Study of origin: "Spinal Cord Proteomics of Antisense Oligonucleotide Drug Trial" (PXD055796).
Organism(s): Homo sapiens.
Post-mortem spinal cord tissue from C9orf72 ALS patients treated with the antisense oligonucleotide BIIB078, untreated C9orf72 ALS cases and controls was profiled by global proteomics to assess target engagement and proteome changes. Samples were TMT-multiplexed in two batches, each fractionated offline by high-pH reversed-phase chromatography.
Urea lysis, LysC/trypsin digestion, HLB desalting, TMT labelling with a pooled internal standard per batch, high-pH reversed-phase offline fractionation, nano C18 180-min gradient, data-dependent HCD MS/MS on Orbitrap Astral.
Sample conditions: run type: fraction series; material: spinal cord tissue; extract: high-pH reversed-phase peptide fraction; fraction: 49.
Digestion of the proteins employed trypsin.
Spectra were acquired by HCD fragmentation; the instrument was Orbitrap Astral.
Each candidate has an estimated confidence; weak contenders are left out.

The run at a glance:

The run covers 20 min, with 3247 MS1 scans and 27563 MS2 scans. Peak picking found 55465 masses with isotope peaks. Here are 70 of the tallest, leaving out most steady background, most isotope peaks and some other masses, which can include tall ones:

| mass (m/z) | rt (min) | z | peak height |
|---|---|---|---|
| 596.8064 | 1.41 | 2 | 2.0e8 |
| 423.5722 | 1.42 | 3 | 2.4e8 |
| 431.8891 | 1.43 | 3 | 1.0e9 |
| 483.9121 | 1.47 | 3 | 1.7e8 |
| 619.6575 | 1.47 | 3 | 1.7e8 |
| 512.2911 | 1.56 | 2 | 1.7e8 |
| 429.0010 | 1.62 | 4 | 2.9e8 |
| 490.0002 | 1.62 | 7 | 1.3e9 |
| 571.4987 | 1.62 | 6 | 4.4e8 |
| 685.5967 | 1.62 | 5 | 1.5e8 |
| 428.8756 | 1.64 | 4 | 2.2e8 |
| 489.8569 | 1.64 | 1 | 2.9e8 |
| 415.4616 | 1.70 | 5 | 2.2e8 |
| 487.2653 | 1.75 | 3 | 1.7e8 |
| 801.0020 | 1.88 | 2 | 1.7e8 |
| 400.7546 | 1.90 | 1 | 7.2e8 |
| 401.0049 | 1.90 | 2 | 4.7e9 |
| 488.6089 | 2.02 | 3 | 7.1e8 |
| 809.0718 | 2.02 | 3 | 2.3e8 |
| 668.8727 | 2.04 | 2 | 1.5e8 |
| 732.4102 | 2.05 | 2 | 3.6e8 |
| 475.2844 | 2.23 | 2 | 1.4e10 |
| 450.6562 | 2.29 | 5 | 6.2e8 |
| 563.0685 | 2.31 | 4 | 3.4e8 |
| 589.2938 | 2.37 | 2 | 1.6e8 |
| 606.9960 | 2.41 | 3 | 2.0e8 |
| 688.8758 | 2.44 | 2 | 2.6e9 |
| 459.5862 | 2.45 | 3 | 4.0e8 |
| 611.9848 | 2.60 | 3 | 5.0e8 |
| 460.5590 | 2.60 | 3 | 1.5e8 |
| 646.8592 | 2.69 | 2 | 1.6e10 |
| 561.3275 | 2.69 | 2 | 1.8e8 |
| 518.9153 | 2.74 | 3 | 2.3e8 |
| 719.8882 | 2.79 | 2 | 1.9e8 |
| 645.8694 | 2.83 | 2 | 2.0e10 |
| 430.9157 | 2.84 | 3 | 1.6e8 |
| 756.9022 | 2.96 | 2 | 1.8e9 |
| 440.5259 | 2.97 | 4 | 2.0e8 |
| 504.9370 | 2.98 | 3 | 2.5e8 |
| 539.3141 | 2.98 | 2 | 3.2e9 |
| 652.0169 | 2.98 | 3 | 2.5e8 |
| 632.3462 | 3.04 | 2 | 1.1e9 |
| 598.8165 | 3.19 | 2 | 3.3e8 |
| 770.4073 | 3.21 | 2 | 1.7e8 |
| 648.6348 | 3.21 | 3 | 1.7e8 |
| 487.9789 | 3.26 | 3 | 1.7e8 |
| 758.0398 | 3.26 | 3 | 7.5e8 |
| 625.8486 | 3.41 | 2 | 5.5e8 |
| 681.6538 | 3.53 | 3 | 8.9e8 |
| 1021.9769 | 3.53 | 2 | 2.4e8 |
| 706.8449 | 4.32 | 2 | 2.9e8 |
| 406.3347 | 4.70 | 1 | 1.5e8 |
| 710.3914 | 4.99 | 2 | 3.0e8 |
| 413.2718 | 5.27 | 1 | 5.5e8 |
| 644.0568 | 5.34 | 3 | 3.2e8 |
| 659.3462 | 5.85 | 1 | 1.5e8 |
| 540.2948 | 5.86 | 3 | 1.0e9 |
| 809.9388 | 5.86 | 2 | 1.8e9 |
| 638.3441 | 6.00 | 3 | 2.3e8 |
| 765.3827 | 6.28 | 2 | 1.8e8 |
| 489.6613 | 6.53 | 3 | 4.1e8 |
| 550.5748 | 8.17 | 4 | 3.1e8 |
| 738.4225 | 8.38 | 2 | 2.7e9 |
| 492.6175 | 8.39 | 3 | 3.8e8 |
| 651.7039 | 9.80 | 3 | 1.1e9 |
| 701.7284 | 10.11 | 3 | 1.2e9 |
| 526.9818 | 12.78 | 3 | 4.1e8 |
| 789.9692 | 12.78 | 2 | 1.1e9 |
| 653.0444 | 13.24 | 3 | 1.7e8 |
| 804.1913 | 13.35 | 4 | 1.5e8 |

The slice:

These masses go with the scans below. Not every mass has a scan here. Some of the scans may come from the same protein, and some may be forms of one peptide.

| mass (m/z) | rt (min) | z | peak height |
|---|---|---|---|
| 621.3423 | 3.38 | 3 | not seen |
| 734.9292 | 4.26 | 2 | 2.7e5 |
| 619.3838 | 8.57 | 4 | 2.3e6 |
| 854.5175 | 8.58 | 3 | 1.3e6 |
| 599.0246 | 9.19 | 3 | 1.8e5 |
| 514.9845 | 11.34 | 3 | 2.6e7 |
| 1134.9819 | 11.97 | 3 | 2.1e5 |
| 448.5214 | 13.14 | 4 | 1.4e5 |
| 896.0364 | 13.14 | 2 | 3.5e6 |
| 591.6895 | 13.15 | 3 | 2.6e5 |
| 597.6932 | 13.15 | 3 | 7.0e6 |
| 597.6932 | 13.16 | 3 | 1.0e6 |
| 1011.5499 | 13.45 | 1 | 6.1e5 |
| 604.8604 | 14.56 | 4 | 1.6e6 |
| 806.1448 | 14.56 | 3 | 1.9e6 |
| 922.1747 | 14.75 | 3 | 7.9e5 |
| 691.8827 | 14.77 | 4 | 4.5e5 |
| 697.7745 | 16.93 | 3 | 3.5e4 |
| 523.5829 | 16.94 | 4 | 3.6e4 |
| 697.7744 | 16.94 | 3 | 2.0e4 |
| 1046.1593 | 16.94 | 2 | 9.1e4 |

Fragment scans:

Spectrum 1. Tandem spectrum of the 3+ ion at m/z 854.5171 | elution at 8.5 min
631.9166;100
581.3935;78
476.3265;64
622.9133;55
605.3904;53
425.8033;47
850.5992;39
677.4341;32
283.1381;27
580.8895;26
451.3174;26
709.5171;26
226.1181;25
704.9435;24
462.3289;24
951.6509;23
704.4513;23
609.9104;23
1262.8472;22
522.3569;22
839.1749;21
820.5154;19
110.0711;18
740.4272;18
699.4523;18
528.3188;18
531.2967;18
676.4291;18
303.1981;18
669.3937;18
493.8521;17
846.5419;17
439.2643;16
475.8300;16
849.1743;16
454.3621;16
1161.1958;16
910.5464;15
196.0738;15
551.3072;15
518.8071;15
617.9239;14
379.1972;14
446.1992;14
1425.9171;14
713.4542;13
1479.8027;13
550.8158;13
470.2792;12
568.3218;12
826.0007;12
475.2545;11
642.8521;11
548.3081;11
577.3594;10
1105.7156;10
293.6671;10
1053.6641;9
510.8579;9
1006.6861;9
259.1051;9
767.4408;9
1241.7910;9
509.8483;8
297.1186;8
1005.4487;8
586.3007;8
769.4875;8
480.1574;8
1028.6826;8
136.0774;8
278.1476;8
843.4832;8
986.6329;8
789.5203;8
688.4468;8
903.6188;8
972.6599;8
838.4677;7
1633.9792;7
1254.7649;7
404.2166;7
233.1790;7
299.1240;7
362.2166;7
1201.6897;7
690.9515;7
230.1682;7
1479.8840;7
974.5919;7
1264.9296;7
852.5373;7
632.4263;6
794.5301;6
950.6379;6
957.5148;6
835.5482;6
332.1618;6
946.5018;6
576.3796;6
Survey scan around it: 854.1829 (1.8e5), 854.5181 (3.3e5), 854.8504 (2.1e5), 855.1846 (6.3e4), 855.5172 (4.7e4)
Peak assignments: nothing assigned
Peptide call: not identified

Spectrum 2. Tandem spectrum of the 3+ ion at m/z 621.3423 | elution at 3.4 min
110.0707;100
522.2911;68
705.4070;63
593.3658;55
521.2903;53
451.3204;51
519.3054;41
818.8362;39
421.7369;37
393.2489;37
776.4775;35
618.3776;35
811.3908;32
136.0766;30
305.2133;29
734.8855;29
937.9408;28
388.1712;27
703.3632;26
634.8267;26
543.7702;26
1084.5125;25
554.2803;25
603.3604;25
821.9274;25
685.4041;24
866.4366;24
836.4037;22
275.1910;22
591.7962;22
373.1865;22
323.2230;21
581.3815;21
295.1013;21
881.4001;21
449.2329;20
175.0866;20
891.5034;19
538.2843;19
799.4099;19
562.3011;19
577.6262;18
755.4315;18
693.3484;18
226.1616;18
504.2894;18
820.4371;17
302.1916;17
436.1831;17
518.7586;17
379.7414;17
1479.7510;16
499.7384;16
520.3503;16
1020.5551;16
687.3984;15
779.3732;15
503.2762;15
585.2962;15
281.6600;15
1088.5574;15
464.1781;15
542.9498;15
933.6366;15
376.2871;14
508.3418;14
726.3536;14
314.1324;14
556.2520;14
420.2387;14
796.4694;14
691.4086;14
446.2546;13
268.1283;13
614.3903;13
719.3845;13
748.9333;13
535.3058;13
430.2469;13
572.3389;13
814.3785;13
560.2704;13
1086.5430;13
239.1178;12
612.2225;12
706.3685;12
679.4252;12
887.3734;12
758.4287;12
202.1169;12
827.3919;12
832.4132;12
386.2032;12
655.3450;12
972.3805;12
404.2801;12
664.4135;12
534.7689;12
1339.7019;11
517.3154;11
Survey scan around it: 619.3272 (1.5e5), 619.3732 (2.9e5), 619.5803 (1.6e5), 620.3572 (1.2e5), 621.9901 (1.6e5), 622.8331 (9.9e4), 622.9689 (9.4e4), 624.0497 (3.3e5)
Peak assignments: H immonium 110.0707; y1^2 226.1616; intact tag 305.2133; a1 376.2871; y4-H2O^2 379.7414; b1 404.2801; b5^2 421.7369; y5^2 446.2546; y1 451.3204; b2 519.3054; b7-H2O^2 534.7689; b7^2 543.7702; b3 618.3776; y3 679.4252; b4-H2O 687.3984; b4 705.4070; y4 776.4775; y5 891.5034; y6 1020.5551; b7 1086.5430
Peptide call: (tmtpro)-VDVSHEDPEVK(tmtpro)
Probability correct: 0.99

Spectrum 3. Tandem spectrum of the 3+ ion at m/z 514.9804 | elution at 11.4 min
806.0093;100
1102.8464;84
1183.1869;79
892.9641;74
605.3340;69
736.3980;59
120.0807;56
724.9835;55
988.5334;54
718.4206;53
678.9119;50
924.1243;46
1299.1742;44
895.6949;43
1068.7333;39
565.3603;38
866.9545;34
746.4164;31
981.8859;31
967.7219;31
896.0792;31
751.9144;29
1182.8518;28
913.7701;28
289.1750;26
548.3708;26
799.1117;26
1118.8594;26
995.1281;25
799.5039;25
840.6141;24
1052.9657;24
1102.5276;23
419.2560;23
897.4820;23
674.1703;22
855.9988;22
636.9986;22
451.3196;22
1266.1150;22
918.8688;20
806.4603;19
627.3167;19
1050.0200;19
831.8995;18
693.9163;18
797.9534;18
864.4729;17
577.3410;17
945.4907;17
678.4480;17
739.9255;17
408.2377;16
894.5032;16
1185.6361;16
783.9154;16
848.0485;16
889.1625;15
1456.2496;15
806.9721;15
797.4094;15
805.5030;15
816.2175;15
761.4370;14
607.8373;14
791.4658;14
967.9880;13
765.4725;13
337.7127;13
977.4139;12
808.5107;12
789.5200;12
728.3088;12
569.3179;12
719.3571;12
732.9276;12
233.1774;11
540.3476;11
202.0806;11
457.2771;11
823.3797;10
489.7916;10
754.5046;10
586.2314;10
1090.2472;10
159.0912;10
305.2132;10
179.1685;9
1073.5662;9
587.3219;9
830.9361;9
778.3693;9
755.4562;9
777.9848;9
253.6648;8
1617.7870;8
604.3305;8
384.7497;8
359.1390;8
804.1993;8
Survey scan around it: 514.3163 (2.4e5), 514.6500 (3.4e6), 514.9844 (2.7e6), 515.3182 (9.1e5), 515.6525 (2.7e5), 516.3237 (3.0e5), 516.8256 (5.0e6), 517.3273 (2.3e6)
Peak assignments: F immonium 120.0807; W immonium 159.0912; intact tag 305.2132; b1 419.2560; y1 451.3196; y2 565.3603; a2 577.3410; b2-H2O 587.3219; b2 605.3340; y3 678.4480; b3 718.4206
Peptide call: (tmtpro)-NWLFLNK(tmtpro)
Probability correct: 0.90

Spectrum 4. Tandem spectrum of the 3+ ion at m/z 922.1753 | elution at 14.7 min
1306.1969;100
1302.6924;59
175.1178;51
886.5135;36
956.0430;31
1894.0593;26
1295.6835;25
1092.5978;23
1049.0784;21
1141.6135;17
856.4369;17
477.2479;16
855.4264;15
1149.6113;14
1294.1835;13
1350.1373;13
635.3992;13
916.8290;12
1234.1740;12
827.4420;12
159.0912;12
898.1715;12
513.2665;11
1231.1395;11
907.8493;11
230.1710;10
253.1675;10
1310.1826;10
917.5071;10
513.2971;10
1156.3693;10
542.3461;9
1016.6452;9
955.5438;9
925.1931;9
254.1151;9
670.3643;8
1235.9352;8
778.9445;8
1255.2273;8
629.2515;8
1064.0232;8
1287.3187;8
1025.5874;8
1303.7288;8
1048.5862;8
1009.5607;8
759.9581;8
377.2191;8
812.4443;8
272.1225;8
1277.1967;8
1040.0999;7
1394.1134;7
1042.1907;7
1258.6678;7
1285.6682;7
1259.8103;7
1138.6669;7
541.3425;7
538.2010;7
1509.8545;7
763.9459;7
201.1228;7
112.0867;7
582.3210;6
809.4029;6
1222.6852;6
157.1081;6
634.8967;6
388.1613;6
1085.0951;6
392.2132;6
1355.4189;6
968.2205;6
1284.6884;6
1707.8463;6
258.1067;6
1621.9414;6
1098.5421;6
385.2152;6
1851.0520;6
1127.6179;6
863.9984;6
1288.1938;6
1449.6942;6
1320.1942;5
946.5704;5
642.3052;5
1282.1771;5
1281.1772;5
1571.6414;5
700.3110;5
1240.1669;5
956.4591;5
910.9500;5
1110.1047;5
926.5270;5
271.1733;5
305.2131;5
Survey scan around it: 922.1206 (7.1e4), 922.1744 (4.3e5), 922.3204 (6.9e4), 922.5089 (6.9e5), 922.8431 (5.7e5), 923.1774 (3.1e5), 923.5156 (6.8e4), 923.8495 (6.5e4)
Peak assignments: R-NH3 immonium 112.0867; y1-H2O 157.1081; W immonium 159.0912; y1 175.1178; y5^2 271.1733; intact tag 305.2131; y9-NH3^2 513.2971; y5 541.3425; b2 582.3210; y11^2 634.8967; b4 855.4264; y8 886.5135; y17^2 955.5438; y9-NH3 1025.5874; y18^2 1048.5862; y10-NH3 1138.6669; b20^2 1295.6835; y14-NH3 1621.9414
Peptide call: (tmtpro)-YNSWPSSLQELLRPTFPGVIR
Probability correct: 0.90

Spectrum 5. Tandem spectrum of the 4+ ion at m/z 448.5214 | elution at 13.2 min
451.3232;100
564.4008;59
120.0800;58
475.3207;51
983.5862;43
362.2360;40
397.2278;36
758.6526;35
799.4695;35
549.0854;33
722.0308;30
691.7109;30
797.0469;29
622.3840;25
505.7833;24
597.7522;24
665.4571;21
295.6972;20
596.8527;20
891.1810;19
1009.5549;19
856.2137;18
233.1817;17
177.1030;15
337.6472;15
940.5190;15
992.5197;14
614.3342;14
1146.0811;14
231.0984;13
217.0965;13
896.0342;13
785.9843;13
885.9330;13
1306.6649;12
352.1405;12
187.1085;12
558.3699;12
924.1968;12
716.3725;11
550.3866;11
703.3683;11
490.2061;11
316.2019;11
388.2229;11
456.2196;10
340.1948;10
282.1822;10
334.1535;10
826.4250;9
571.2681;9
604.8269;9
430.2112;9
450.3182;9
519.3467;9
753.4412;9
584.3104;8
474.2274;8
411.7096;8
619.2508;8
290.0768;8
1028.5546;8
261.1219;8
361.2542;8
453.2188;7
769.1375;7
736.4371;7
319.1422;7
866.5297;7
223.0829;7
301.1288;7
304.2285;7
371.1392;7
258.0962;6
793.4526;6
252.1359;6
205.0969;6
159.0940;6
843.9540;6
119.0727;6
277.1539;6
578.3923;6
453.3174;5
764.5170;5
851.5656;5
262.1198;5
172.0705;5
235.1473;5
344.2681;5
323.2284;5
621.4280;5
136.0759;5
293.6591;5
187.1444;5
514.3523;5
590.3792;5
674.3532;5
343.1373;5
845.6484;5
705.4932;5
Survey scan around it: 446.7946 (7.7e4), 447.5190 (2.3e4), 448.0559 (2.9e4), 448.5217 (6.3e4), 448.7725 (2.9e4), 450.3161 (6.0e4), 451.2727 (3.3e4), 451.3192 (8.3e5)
Peak assignments: F immonium 120.0800; int. FNG 319.1422; b1 362.2360; y1 451.3232; b2 475.3207; y2 564.4008; b3 622.3840; y3 665.4571; b4 736.4371; y4 764.5170; b5 793.4526; y5 851.5656; precursor^2 896.0342; b6 940.5190; b7-H2O 1009.5549
Peptide call: (tmtpro)-GIFNGFSVTLK(tmtpro)
Probability correct: 0.99

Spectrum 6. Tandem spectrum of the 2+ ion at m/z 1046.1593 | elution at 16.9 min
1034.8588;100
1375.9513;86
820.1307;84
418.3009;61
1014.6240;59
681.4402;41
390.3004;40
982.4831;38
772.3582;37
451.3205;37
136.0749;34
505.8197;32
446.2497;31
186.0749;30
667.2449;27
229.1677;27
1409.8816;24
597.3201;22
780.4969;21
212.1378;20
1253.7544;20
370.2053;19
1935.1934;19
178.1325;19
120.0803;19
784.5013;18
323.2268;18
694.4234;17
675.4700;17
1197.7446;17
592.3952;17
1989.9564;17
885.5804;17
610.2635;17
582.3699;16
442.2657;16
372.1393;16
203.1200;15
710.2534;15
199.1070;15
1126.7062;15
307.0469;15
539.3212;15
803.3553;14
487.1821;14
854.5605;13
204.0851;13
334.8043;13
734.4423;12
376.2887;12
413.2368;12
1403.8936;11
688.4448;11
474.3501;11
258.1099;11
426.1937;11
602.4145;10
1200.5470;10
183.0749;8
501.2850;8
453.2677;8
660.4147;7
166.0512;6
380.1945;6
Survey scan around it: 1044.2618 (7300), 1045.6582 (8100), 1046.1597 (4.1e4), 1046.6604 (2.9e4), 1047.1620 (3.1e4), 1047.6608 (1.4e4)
Peak assignments: a1 390.3004; b1 418.3009; y1 451.3205; y2 582.3699; b3 602.4145; y3 681.4402; y4 780.4969; b6 885.5804; b7 1014.6240
Peptide call: (tmtpro)-ILASPVELALVVMK(tmtpro)
Probability correct: 0.99

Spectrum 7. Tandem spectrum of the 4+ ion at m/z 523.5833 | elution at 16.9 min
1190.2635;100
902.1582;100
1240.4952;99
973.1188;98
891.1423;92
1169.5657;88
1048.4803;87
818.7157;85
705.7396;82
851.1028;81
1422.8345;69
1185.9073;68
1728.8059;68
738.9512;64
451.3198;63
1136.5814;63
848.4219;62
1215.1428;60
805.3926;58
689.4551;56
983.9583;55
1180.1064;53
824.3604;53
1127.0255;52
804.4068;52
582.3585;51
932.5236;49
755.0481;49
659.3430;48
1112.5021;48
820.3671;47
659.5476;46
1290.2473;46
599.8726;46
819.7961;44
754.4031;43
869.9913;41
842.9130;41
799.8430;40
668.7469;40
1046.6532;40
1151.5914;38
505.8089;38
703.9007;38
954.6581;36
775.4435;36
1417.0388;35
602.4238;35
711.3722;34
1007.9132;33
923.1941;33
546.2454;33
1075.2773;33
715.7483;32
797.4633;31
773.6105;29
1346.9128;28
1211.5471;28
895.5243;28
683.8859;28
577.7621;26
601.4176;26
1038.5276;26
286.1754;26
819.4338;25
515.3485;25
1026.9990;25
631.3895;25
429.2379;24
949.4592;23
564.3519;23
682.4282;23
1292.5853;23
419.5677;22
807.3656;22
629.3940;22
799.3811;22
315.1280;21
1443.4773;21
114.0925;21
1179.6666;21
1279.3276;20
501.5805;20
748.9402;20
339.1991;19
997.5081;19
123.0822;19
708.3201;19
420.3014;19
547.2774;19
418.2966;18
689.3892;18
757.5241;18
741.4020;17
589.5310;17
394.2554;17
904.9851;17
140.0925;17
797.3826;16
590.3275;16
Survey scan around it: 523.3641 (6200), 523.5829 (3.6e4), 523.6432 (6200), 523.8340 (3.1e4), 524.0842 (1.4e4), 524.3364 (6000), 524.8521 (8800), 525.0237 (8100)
Same neutral mass as scan 6, in a different charge state and at about the same time. Recurring here: that scan's b1, b3, y1 and y2.
Peak assignments: b1 418.2966; y1 451.3198; y2-H2O 564.3519; y2 582.3585; b3 602.4238; b4 689.4551
Peptide call: (tmtpro)-ILASPVELALVVMK(tmtpro)
Probability correct: 0.90

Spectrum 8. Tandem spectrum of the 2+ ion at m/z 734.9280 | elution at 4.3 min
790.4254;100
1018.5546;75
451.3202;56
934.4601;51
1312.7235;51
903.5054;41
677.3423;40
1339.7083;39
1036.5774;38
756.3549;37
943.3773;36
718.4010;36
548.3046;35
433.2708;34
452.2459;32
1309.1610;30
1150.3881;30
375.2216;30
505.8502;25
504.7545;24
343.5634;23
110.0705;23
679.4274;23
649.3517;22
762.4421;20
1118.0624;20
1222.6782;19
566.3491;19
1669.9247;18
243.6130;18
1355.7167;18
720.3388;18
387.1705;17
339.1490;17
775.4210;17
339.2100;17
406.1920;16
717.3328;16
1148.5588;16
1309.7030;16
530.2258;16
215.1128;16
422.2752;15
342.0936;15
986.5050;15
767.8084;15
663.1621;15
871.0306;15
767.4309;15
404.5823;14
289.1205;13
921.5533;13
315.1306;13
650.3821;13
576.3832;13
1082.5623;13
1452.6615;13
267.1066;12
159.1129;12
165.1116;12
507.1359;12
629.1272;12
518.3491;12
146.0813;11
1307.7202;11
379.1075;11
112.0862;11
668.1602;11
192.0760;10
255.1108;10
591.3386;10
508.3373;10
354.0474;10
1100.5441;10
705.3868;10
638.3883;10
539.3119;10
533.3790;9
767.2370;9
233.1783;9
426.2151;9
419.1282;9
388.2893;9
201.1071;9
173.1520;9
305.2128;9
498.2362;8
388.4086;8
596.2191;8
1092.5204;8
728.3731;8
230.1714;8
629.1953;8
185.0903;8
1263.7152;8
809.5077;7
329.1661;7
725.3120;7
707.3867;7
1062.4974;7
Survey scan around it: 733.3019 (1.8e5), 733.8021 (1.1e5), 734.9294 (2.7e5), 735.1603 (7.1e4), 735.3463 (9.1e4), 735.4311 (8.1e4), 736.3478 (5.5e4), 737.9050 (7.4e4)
Peak assignments: intact tag 305.2128; b1 433.2708; y1 451.3202; b2 548.3046; y2 566.3491; a3 649.3517; b3 677.3423; y3 679.4274; b4 790.4254; b5 903.5054; y5 921.5533; b6 1018.5546; y6 1036.5774
Peptide call: (tmtpro)-QDEIIDK(tmtpro)
Probability correct: 0.95

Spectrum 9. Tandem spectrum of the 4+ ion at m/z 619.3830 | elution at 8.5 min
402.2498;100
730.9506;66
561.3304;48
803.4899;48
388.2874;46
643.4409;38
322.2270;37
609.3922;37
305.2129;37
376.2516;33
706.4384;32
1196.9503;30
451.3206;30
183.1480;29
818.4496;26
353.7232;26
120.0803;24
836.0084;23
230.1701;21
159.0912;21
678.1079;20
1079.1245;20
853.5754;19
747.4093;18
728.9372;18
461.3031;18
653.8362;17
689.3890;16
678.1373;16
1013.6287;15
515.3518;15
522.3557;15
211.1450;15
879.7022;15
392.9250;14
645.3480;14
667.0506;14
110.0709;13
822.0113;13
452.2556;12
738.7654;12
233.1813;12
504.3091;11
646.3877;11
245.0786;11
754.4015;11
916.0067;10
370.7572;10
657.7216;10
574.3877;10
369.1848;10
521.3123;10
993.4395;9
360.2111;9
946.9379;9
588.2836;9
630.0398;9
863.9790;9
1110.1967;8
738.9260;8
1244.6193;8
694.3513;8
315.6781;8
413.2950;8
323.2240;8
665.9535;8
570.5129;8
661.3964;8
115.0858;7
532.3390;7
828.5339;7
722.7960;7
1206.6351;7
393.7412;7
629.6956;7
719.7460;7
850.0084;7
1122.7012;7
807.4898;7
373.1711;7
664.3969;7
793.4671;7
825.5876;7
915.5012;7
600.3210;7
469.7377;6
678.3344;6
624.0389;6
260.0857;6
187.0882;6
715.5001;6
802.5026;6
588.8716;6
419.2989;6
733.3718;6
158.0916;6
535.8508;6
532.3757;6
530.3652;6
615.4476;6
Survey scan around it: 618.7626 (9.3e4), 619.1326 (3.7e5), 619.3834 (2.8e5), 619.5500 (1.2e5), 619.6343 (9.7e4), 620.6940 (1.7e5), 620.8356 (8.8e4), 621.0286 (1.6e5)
Peak assignments: W immonium 159.0912; intact tag 305.2129; y4^2 353.7232; b1 376.2516; y5-NH3^2 393.7412; y5^2 402.2498; y1 451.3206; b2 504.3091; y2 522.3557; b3 561.3304; y3 609.3922; int. PLK(tmtpro) 643.4409; y4 706.4384; b8^2 730.9506; b4 747.4093; y5 803.4899; b5 818.4496; y10^2 828.5339; b10^2 836.0084; int. PLK(tmtpro)PL 853.5754; b6 915.5012; y7 1013.6287
Peptide call: (tmtpro)-AQGWAPLK(tmtpro)PLPPSAK(tmtpro) as its M+1 isotope
Probability correct: 0.99

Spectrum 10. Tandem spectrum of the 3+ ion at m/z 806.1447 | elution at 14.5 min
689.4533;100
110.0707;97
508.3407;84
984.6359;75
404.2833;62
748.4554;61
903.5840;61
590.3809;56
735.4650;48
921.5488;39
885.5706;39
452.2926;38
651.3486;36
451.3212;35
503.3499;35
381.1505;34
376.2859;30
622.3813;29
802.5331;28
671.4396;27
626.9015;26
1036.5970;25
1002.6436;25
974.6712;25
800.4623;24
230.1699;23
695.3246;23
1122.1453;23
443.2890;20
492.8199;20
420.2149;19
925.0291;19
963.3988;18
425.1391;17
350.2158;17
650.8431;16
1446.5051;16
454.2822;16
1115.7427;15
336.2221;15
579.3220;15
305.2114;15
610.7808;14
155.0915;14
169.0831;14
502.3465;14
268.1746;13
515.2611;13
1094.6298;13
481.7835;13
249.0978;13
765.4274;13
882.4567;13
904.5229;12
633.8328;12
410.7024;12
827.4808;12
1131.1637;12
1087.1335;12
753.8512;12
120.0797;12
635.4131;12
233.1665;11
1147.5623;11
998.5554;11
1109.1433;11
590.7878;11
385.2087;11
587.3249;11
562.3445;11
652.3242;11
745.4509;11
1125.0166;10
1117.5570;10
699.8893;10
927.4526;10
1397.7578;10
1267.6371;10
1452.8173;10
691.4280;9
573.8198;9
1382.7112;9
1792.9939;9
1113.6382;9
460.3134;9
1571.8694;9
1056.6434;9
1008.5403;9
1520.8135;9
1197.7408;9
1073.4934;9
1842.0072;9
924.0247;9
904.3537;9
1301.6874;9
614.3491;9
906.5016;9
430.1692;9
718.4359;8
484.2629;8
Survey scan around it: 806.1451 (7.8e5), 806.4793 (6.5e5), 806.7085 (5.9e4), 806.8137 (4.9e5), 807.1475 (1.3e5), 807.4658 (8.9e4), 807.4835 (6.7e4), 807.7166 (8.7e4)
Peak assignments: H immonium 110.0707; intact tag 305.2114; int. VLH 350.2158; a1 376.2859; int. HQD 381.1505; b1 404.2833; int. QDW 430.1692; y1 451.3212; b2 503.3499; y2 508.3407; y7-H2O^2 573.8198; b3 590.3809; y3 622.3813; b9^2 626.9015; y8^2 651.3486; b4-H2O 671.4396; b4 689.4533; y4-NH3 718.4359; y4 735.4650; b11^2 748.4554; precursor-NH3^3 800.4623; b5 802.5331; b6-H2O 885.5706; b6 903.5840; y5-NH3 904.5229; y5 921.5488; b7-H2O 984.6359; y15-NH3^2 998.5554; b7 1002.6436; b8 1115.7427; y8 1301.6874; y9-NH3 1397.7578
Peptide call: (tmtpro)-VVSVLTVLHQDWLNGK(tmtpro)
Probability correct: 0.99

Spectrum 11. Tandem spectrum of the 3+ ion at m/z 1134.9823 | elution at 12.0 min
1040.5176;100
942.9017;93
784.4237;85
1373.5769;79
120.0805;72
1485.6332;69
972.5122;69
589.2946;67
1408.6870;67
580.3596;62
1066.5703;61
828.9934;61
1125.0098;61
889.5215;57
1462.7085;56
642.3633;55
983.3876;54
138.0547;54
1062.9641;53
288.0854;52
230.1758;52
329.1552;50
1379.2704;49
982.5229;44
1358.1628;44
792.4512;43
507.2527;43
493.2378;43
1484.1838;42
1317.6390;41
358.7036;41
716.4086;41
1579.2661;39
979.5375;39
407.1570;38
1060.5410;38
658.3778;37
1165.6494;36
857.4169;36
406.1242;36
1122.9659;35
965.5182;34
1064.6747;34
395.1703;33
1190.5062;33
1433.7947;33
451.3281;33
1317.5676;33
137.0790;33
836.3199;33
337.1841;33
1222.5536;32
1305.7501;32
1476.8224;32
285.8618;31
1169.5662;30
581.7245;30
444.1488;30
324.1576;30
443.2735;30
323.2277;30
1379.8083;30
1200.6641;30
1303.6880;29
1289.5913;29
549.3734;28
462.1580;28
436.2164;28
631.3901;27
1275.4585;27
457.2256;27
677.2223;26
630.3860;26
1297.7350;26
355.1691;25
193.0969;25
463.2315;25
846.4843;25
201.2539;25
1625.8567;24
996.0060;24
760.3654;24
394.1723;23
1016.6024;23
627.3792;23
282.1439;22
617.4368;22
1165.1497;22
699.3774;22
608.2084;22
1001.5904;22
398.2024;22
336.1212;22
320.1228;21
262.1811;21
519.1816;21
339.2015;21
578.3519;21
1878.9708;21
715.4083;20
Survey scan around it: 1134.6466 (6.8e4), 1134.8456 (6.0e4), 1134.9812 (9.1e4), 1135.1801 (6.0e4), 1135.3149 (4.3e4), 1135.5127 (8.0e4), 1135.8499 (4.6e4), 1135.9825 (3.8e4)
Peak assignments: F immonium 120.0805; y1 451.3281; b4-H2O 627.3792; b5 792.4512; b6 889.5215; y18^2 1165.1497; y18^2+i 1165.6494; y19^2 1200.6641; y21^2 1305.7501; y22^2 1379.2704; y14 1625.8567
Peptide call: (tmtpro)-GPSVFPLAPSSK(tmtpro)STSGGTAALGC(cam)LVK(tmtpro) as its M+1 isotope
Probability correct: 0.30

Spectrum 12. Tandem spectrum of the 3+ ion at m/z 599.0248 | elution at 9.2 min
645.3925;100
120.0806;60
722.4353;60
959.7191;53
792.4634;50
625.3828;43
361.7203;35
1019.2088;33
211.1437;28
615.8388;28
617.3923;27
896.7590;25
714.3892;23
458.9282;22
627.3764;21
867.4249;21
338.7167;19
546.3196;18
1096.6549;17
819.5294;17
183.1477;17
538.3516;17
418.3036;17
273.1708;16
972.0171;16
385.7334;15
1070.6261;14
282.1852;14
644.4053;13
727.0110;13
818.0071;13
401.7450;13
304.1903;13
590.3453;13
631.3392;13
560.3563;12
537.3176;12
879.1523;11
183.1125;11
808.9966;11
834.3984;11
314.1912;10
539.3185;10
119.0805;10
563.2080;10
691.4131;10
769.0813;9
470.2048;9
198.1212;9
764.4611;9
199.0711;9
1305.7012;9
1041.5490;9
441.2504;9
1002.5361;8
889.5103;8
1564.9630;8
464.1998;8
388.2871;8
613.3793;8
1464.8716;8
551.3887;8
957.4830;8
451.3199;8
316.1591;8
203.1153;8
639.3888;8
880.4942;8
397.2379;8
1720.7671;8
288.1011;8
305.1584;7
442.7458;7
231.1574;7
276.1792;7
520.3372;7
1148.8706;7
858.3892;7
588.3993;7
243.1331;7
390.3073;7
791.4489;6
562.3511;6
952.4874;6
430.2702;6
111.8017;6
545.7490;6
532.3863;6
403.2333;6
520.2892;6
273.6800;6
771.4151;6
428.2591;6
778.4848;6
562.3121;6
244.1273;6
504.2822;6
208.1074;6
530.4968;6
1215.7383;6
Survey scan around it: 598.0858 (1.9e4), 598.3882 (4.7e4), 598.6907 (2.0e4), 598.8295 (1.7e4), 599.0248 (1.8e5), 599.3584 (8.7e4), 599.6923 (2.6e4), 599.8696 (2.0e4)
Peak assignments: F immonium 120.0806; y3-H2O^2 304.1903; y4^2 361.7203; y5^2 397.2379; y1 451.3199; y2-H2O 520.3372; y2 538.3516; b3 546.3196; a4 617.3923; y3 625.3828; b4-H2O 627.3764; b4 645.3925; y4 722.4353; a5 764.4611; b5 792.4634; b6 889.5103
Peptide call: (tmtpro)-GPSVFPLAPSSK(tmtpro)
Probability correct: 0.99

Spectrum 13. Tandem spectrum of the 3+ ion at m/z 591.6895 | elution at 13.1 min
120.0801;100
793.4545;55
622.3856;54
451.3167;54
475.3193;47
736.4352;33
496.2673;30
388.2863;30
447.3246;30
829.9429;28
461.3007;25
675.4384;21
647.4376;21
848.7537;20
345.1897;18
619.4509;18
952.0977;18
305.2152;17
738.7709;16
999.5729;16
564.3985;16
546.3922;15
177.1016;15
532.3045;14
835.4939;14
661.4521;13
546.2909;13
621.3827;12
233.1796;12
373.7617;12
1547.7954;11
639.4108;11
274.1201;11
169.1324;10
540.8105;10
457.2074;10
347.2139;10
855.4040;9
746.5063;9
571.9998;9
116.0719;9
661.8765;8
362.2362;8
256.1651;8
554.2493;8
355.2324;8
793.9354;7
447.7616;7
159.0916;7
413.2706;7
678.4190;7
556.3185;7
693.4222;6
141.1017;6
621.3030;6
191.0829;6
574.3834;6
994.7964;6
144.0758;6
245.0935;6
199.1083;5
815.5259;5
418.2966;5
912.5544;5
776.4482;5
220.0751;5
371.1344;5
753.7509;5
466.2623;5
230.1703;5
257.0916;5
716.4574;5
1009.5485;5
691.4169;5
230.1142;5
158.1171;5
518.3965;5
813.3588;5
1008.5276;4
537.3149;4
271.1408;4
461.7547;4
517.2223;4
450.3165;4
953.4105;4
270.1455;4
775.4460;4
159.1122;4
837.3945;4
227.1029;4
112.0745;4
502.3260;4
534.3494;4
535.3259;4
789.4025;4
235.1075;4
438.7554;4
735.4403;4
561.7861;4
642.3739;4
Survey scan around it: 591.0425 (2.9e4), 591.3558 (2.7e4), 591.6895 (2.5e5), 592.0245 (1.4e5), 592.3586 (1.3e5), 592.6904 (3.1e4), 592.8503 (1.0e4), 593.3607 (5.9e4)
Against scan 5, the neutral mass is about 18.01 Da lighter. Recurring here: that scan's b1, b2, b3, b4, b5, y1 and y2. Moved by the same mass: scan 5's y3 to 647.4376, y4 to 746.5063.
Peak assignments: F immonium 120.0801; int. SVT(-h2o) 270.1455; intact tag 305.2152; b1 362.2362; y4^2 373.7617; a2 447.3246; y1 451.3167; b2 475.3193; y2-H2O 546.3922; y2 564.3985; b3 622.3856; y3 647.4376; b4 736.4352; y4 746.5063; b5-H2O 775.4460; b5 793.4545; y5-H2O 815.5259; b7-H2O 1009.5485
Peptide call: (tmtpro)-GIFNGFSVT(-h2o)LK(tmtpro)
Probability correct: 0.85

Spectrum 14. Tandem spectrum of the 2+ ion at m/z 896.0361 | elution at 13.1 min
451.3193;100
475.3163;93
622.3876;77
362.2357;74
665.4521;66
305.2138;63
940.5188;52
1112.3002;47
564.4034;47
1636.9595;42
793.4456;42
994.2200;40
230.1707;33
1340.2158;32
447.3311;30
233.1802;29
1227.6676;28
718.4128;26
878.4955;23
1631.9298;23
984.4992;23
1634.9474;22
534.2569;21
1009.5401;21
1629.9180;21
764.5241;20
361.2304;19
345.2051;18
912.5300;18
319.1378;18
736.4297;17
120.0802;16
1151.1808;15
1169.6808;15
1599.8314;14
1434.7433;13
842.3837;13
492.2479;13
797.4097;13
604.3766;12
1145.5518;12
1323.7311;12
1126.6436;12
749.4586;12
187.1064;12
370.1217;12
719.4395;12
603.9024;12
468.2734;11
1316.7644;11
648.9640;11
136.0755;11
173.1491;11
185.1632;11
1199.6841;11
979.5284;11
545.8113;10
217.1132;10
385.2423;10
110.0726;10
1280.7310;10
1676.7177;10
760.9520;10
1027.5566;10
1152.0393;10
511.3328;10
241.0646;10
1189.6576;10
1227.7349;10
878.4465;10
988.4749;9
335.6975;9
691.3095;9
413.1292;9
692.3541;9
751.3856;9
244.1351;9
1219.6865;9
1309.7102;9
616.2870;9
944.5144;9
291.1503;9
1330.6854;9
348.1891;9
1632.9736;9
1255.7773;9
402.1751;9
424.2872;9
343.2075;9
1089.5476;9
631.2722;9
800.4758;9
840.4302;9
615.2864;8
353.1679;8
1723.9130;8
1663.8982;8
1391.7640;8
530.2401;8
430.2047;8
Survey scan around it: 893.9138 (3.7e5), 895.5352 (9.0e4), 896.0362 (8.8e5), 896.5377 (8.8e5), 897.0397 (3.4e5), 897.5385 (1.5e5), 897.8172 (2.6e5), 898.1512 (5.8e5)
The same neutral mass as scan 5, at another charge and at about the same time. The peaks in common include scan 5's b3, b4, b5, b6, y1, y2, y3 and y4.
Peak assignments: F immonium 120.0802; int. SV 187.1064; intact tag 305.2138; int. FNG 319.1378; b1 362.2357; y1 451.3193; b2 475.3163; y2 564.4034; b3-H2O 604.3766; b3 622.3876; y3 665.4521; b4-H2O 718.4128; b4 736.4297; y4 764.5241; b5 793.4456; a6 912.5300; b6 940.5188; b7-H2O 1009.5401; b7 1027.5566; y8 1169.6808; b9 1227.6676; y9 1316.7644; b10-NH3 1323.7311
Peptide call: (tmtpro)-GIFNGFSVTLK(tmtpro)
Probability correct: 0.99

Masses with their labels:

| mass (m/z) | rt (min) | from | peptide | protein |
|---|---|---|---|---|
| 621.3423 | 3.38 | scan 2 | (tmtpro)-VDVSHEDPEVK(tmtpro) | Immunoglobulin gamma-1 heavy chain (P0DOX5) (or a close relative) |
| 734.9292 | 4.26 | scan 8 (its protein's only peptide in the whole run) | (tmtpro)-QDEIIDK(tmtpro) | SNX3 (rests on one peptide) |
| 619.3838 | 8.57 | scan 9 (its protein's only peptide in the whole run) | (tmtpro)-AQGWAPLK(tmtpro)PLPPSAK(tmtpro) as its M+1 isotope | CPNE1 (rests on one peptide) |
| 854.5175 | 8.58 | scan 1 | unlabelled | - |
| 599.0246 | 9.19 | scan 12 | (tmtpro)-GPSVFPLAPSSK(tmtpro) | Immunoglobulin gamma-1 heavy chain (P0DOX5) (or a close relative) |
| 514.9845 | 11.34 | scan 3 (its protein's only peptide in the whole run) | (tmtpro)-NWLFLNK(tmtpro) | USP32 (rests on one peptide) |
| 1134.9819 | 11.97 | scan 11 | (tmtpro)-GPSVFPLAPSSK(tmtpro)STSGGTAALGC(cam)LVK(tmtpro) as its M+1 isotope (only a guess) | Immunoglobulin gamma-1 heavy chain (P0DOX5) (or a close relative), if the peptide is right |
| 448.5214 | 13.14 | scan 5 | (tmtpro)-GIFNGFSVTLK(tmtpro) | SLC25A3 (or a close relative) |
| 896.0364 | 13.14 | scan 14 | (tmtpro)-GIFNGFSVTLK(tmtpro) | SLC25A3 (or a close relative) |
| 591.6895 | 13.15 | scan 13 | (tmtpro)-GIFNGFSVT(-h2o)LK(tmtpro) | SLC25A3 (or a close relative) |
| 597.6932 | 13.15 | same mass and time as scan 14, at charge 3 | (tmtpro)-GIFNGFSVTLK(tmtpro) | SLC25A3 (or a close relative) |
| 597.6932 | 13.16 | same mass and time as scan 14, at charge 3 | (tmtpro)-GIFNGFSVTLK(tmtpro) | SLC25A3 (or a close relative) |
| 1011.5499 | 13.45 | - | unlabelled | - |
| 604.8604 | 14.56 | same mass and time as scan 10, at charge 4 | (tmtpro)-VVSVLTVLHQDWLNGK(tmtpro) | Immunoglobulin gamma-1 heavy chain (P0DOX5) (or a close relative) |
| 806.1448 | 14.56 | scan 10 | (tmtpro)-VVSVLTVLHQDWLNGK(tmtpro) | Immunoglobulin gamma-1 heavy chain (P0DOX5) (or a close relative) |
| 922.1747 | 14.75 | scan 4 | (tmtpro)-YNSWPSSLQELLRPTFPGVIR | UGGT1 |
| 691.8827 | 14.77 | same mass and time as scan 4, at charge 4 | (tmtpro)-YNSWPSSLQELLRPTFPGVIR | UGGT1 |
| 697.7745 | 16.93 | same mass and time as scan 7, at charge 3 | (tmtpro)-ILASPVELALVVMK(tmtpro) | UGGT1 |
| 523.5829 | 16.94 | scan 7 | (tmtpro)-ILASPVELALVVMK(tmtpro) | UGGT1 |
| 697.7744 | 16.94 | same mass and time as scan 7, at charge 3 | (tmtpro)-ILASPVELALVVMK(tmtpro) | UGGT1 |
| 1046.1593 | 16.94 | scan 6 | (tmtpro)-ILASPVELALVVMK(tmtpro) | UGGT1 |

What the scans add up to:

- Scans 2, 10 and 12: 3 peptides of Immunoglobulin gamma-1 heavy chain (P0DOX5). These scans cover residues 124-135, 266-276 and 304-319 of its 449 residues. Each could also come from a close relative. Scan 11 may belong here too.
- Scans 4, 6 and 7: 2 peptides of UDP-glucose:glycoprotein glucosyltransferase 1 (UGGT1, Q9NYU2). These scans cover residues 334-347 and 470-490 of its 1555 residues.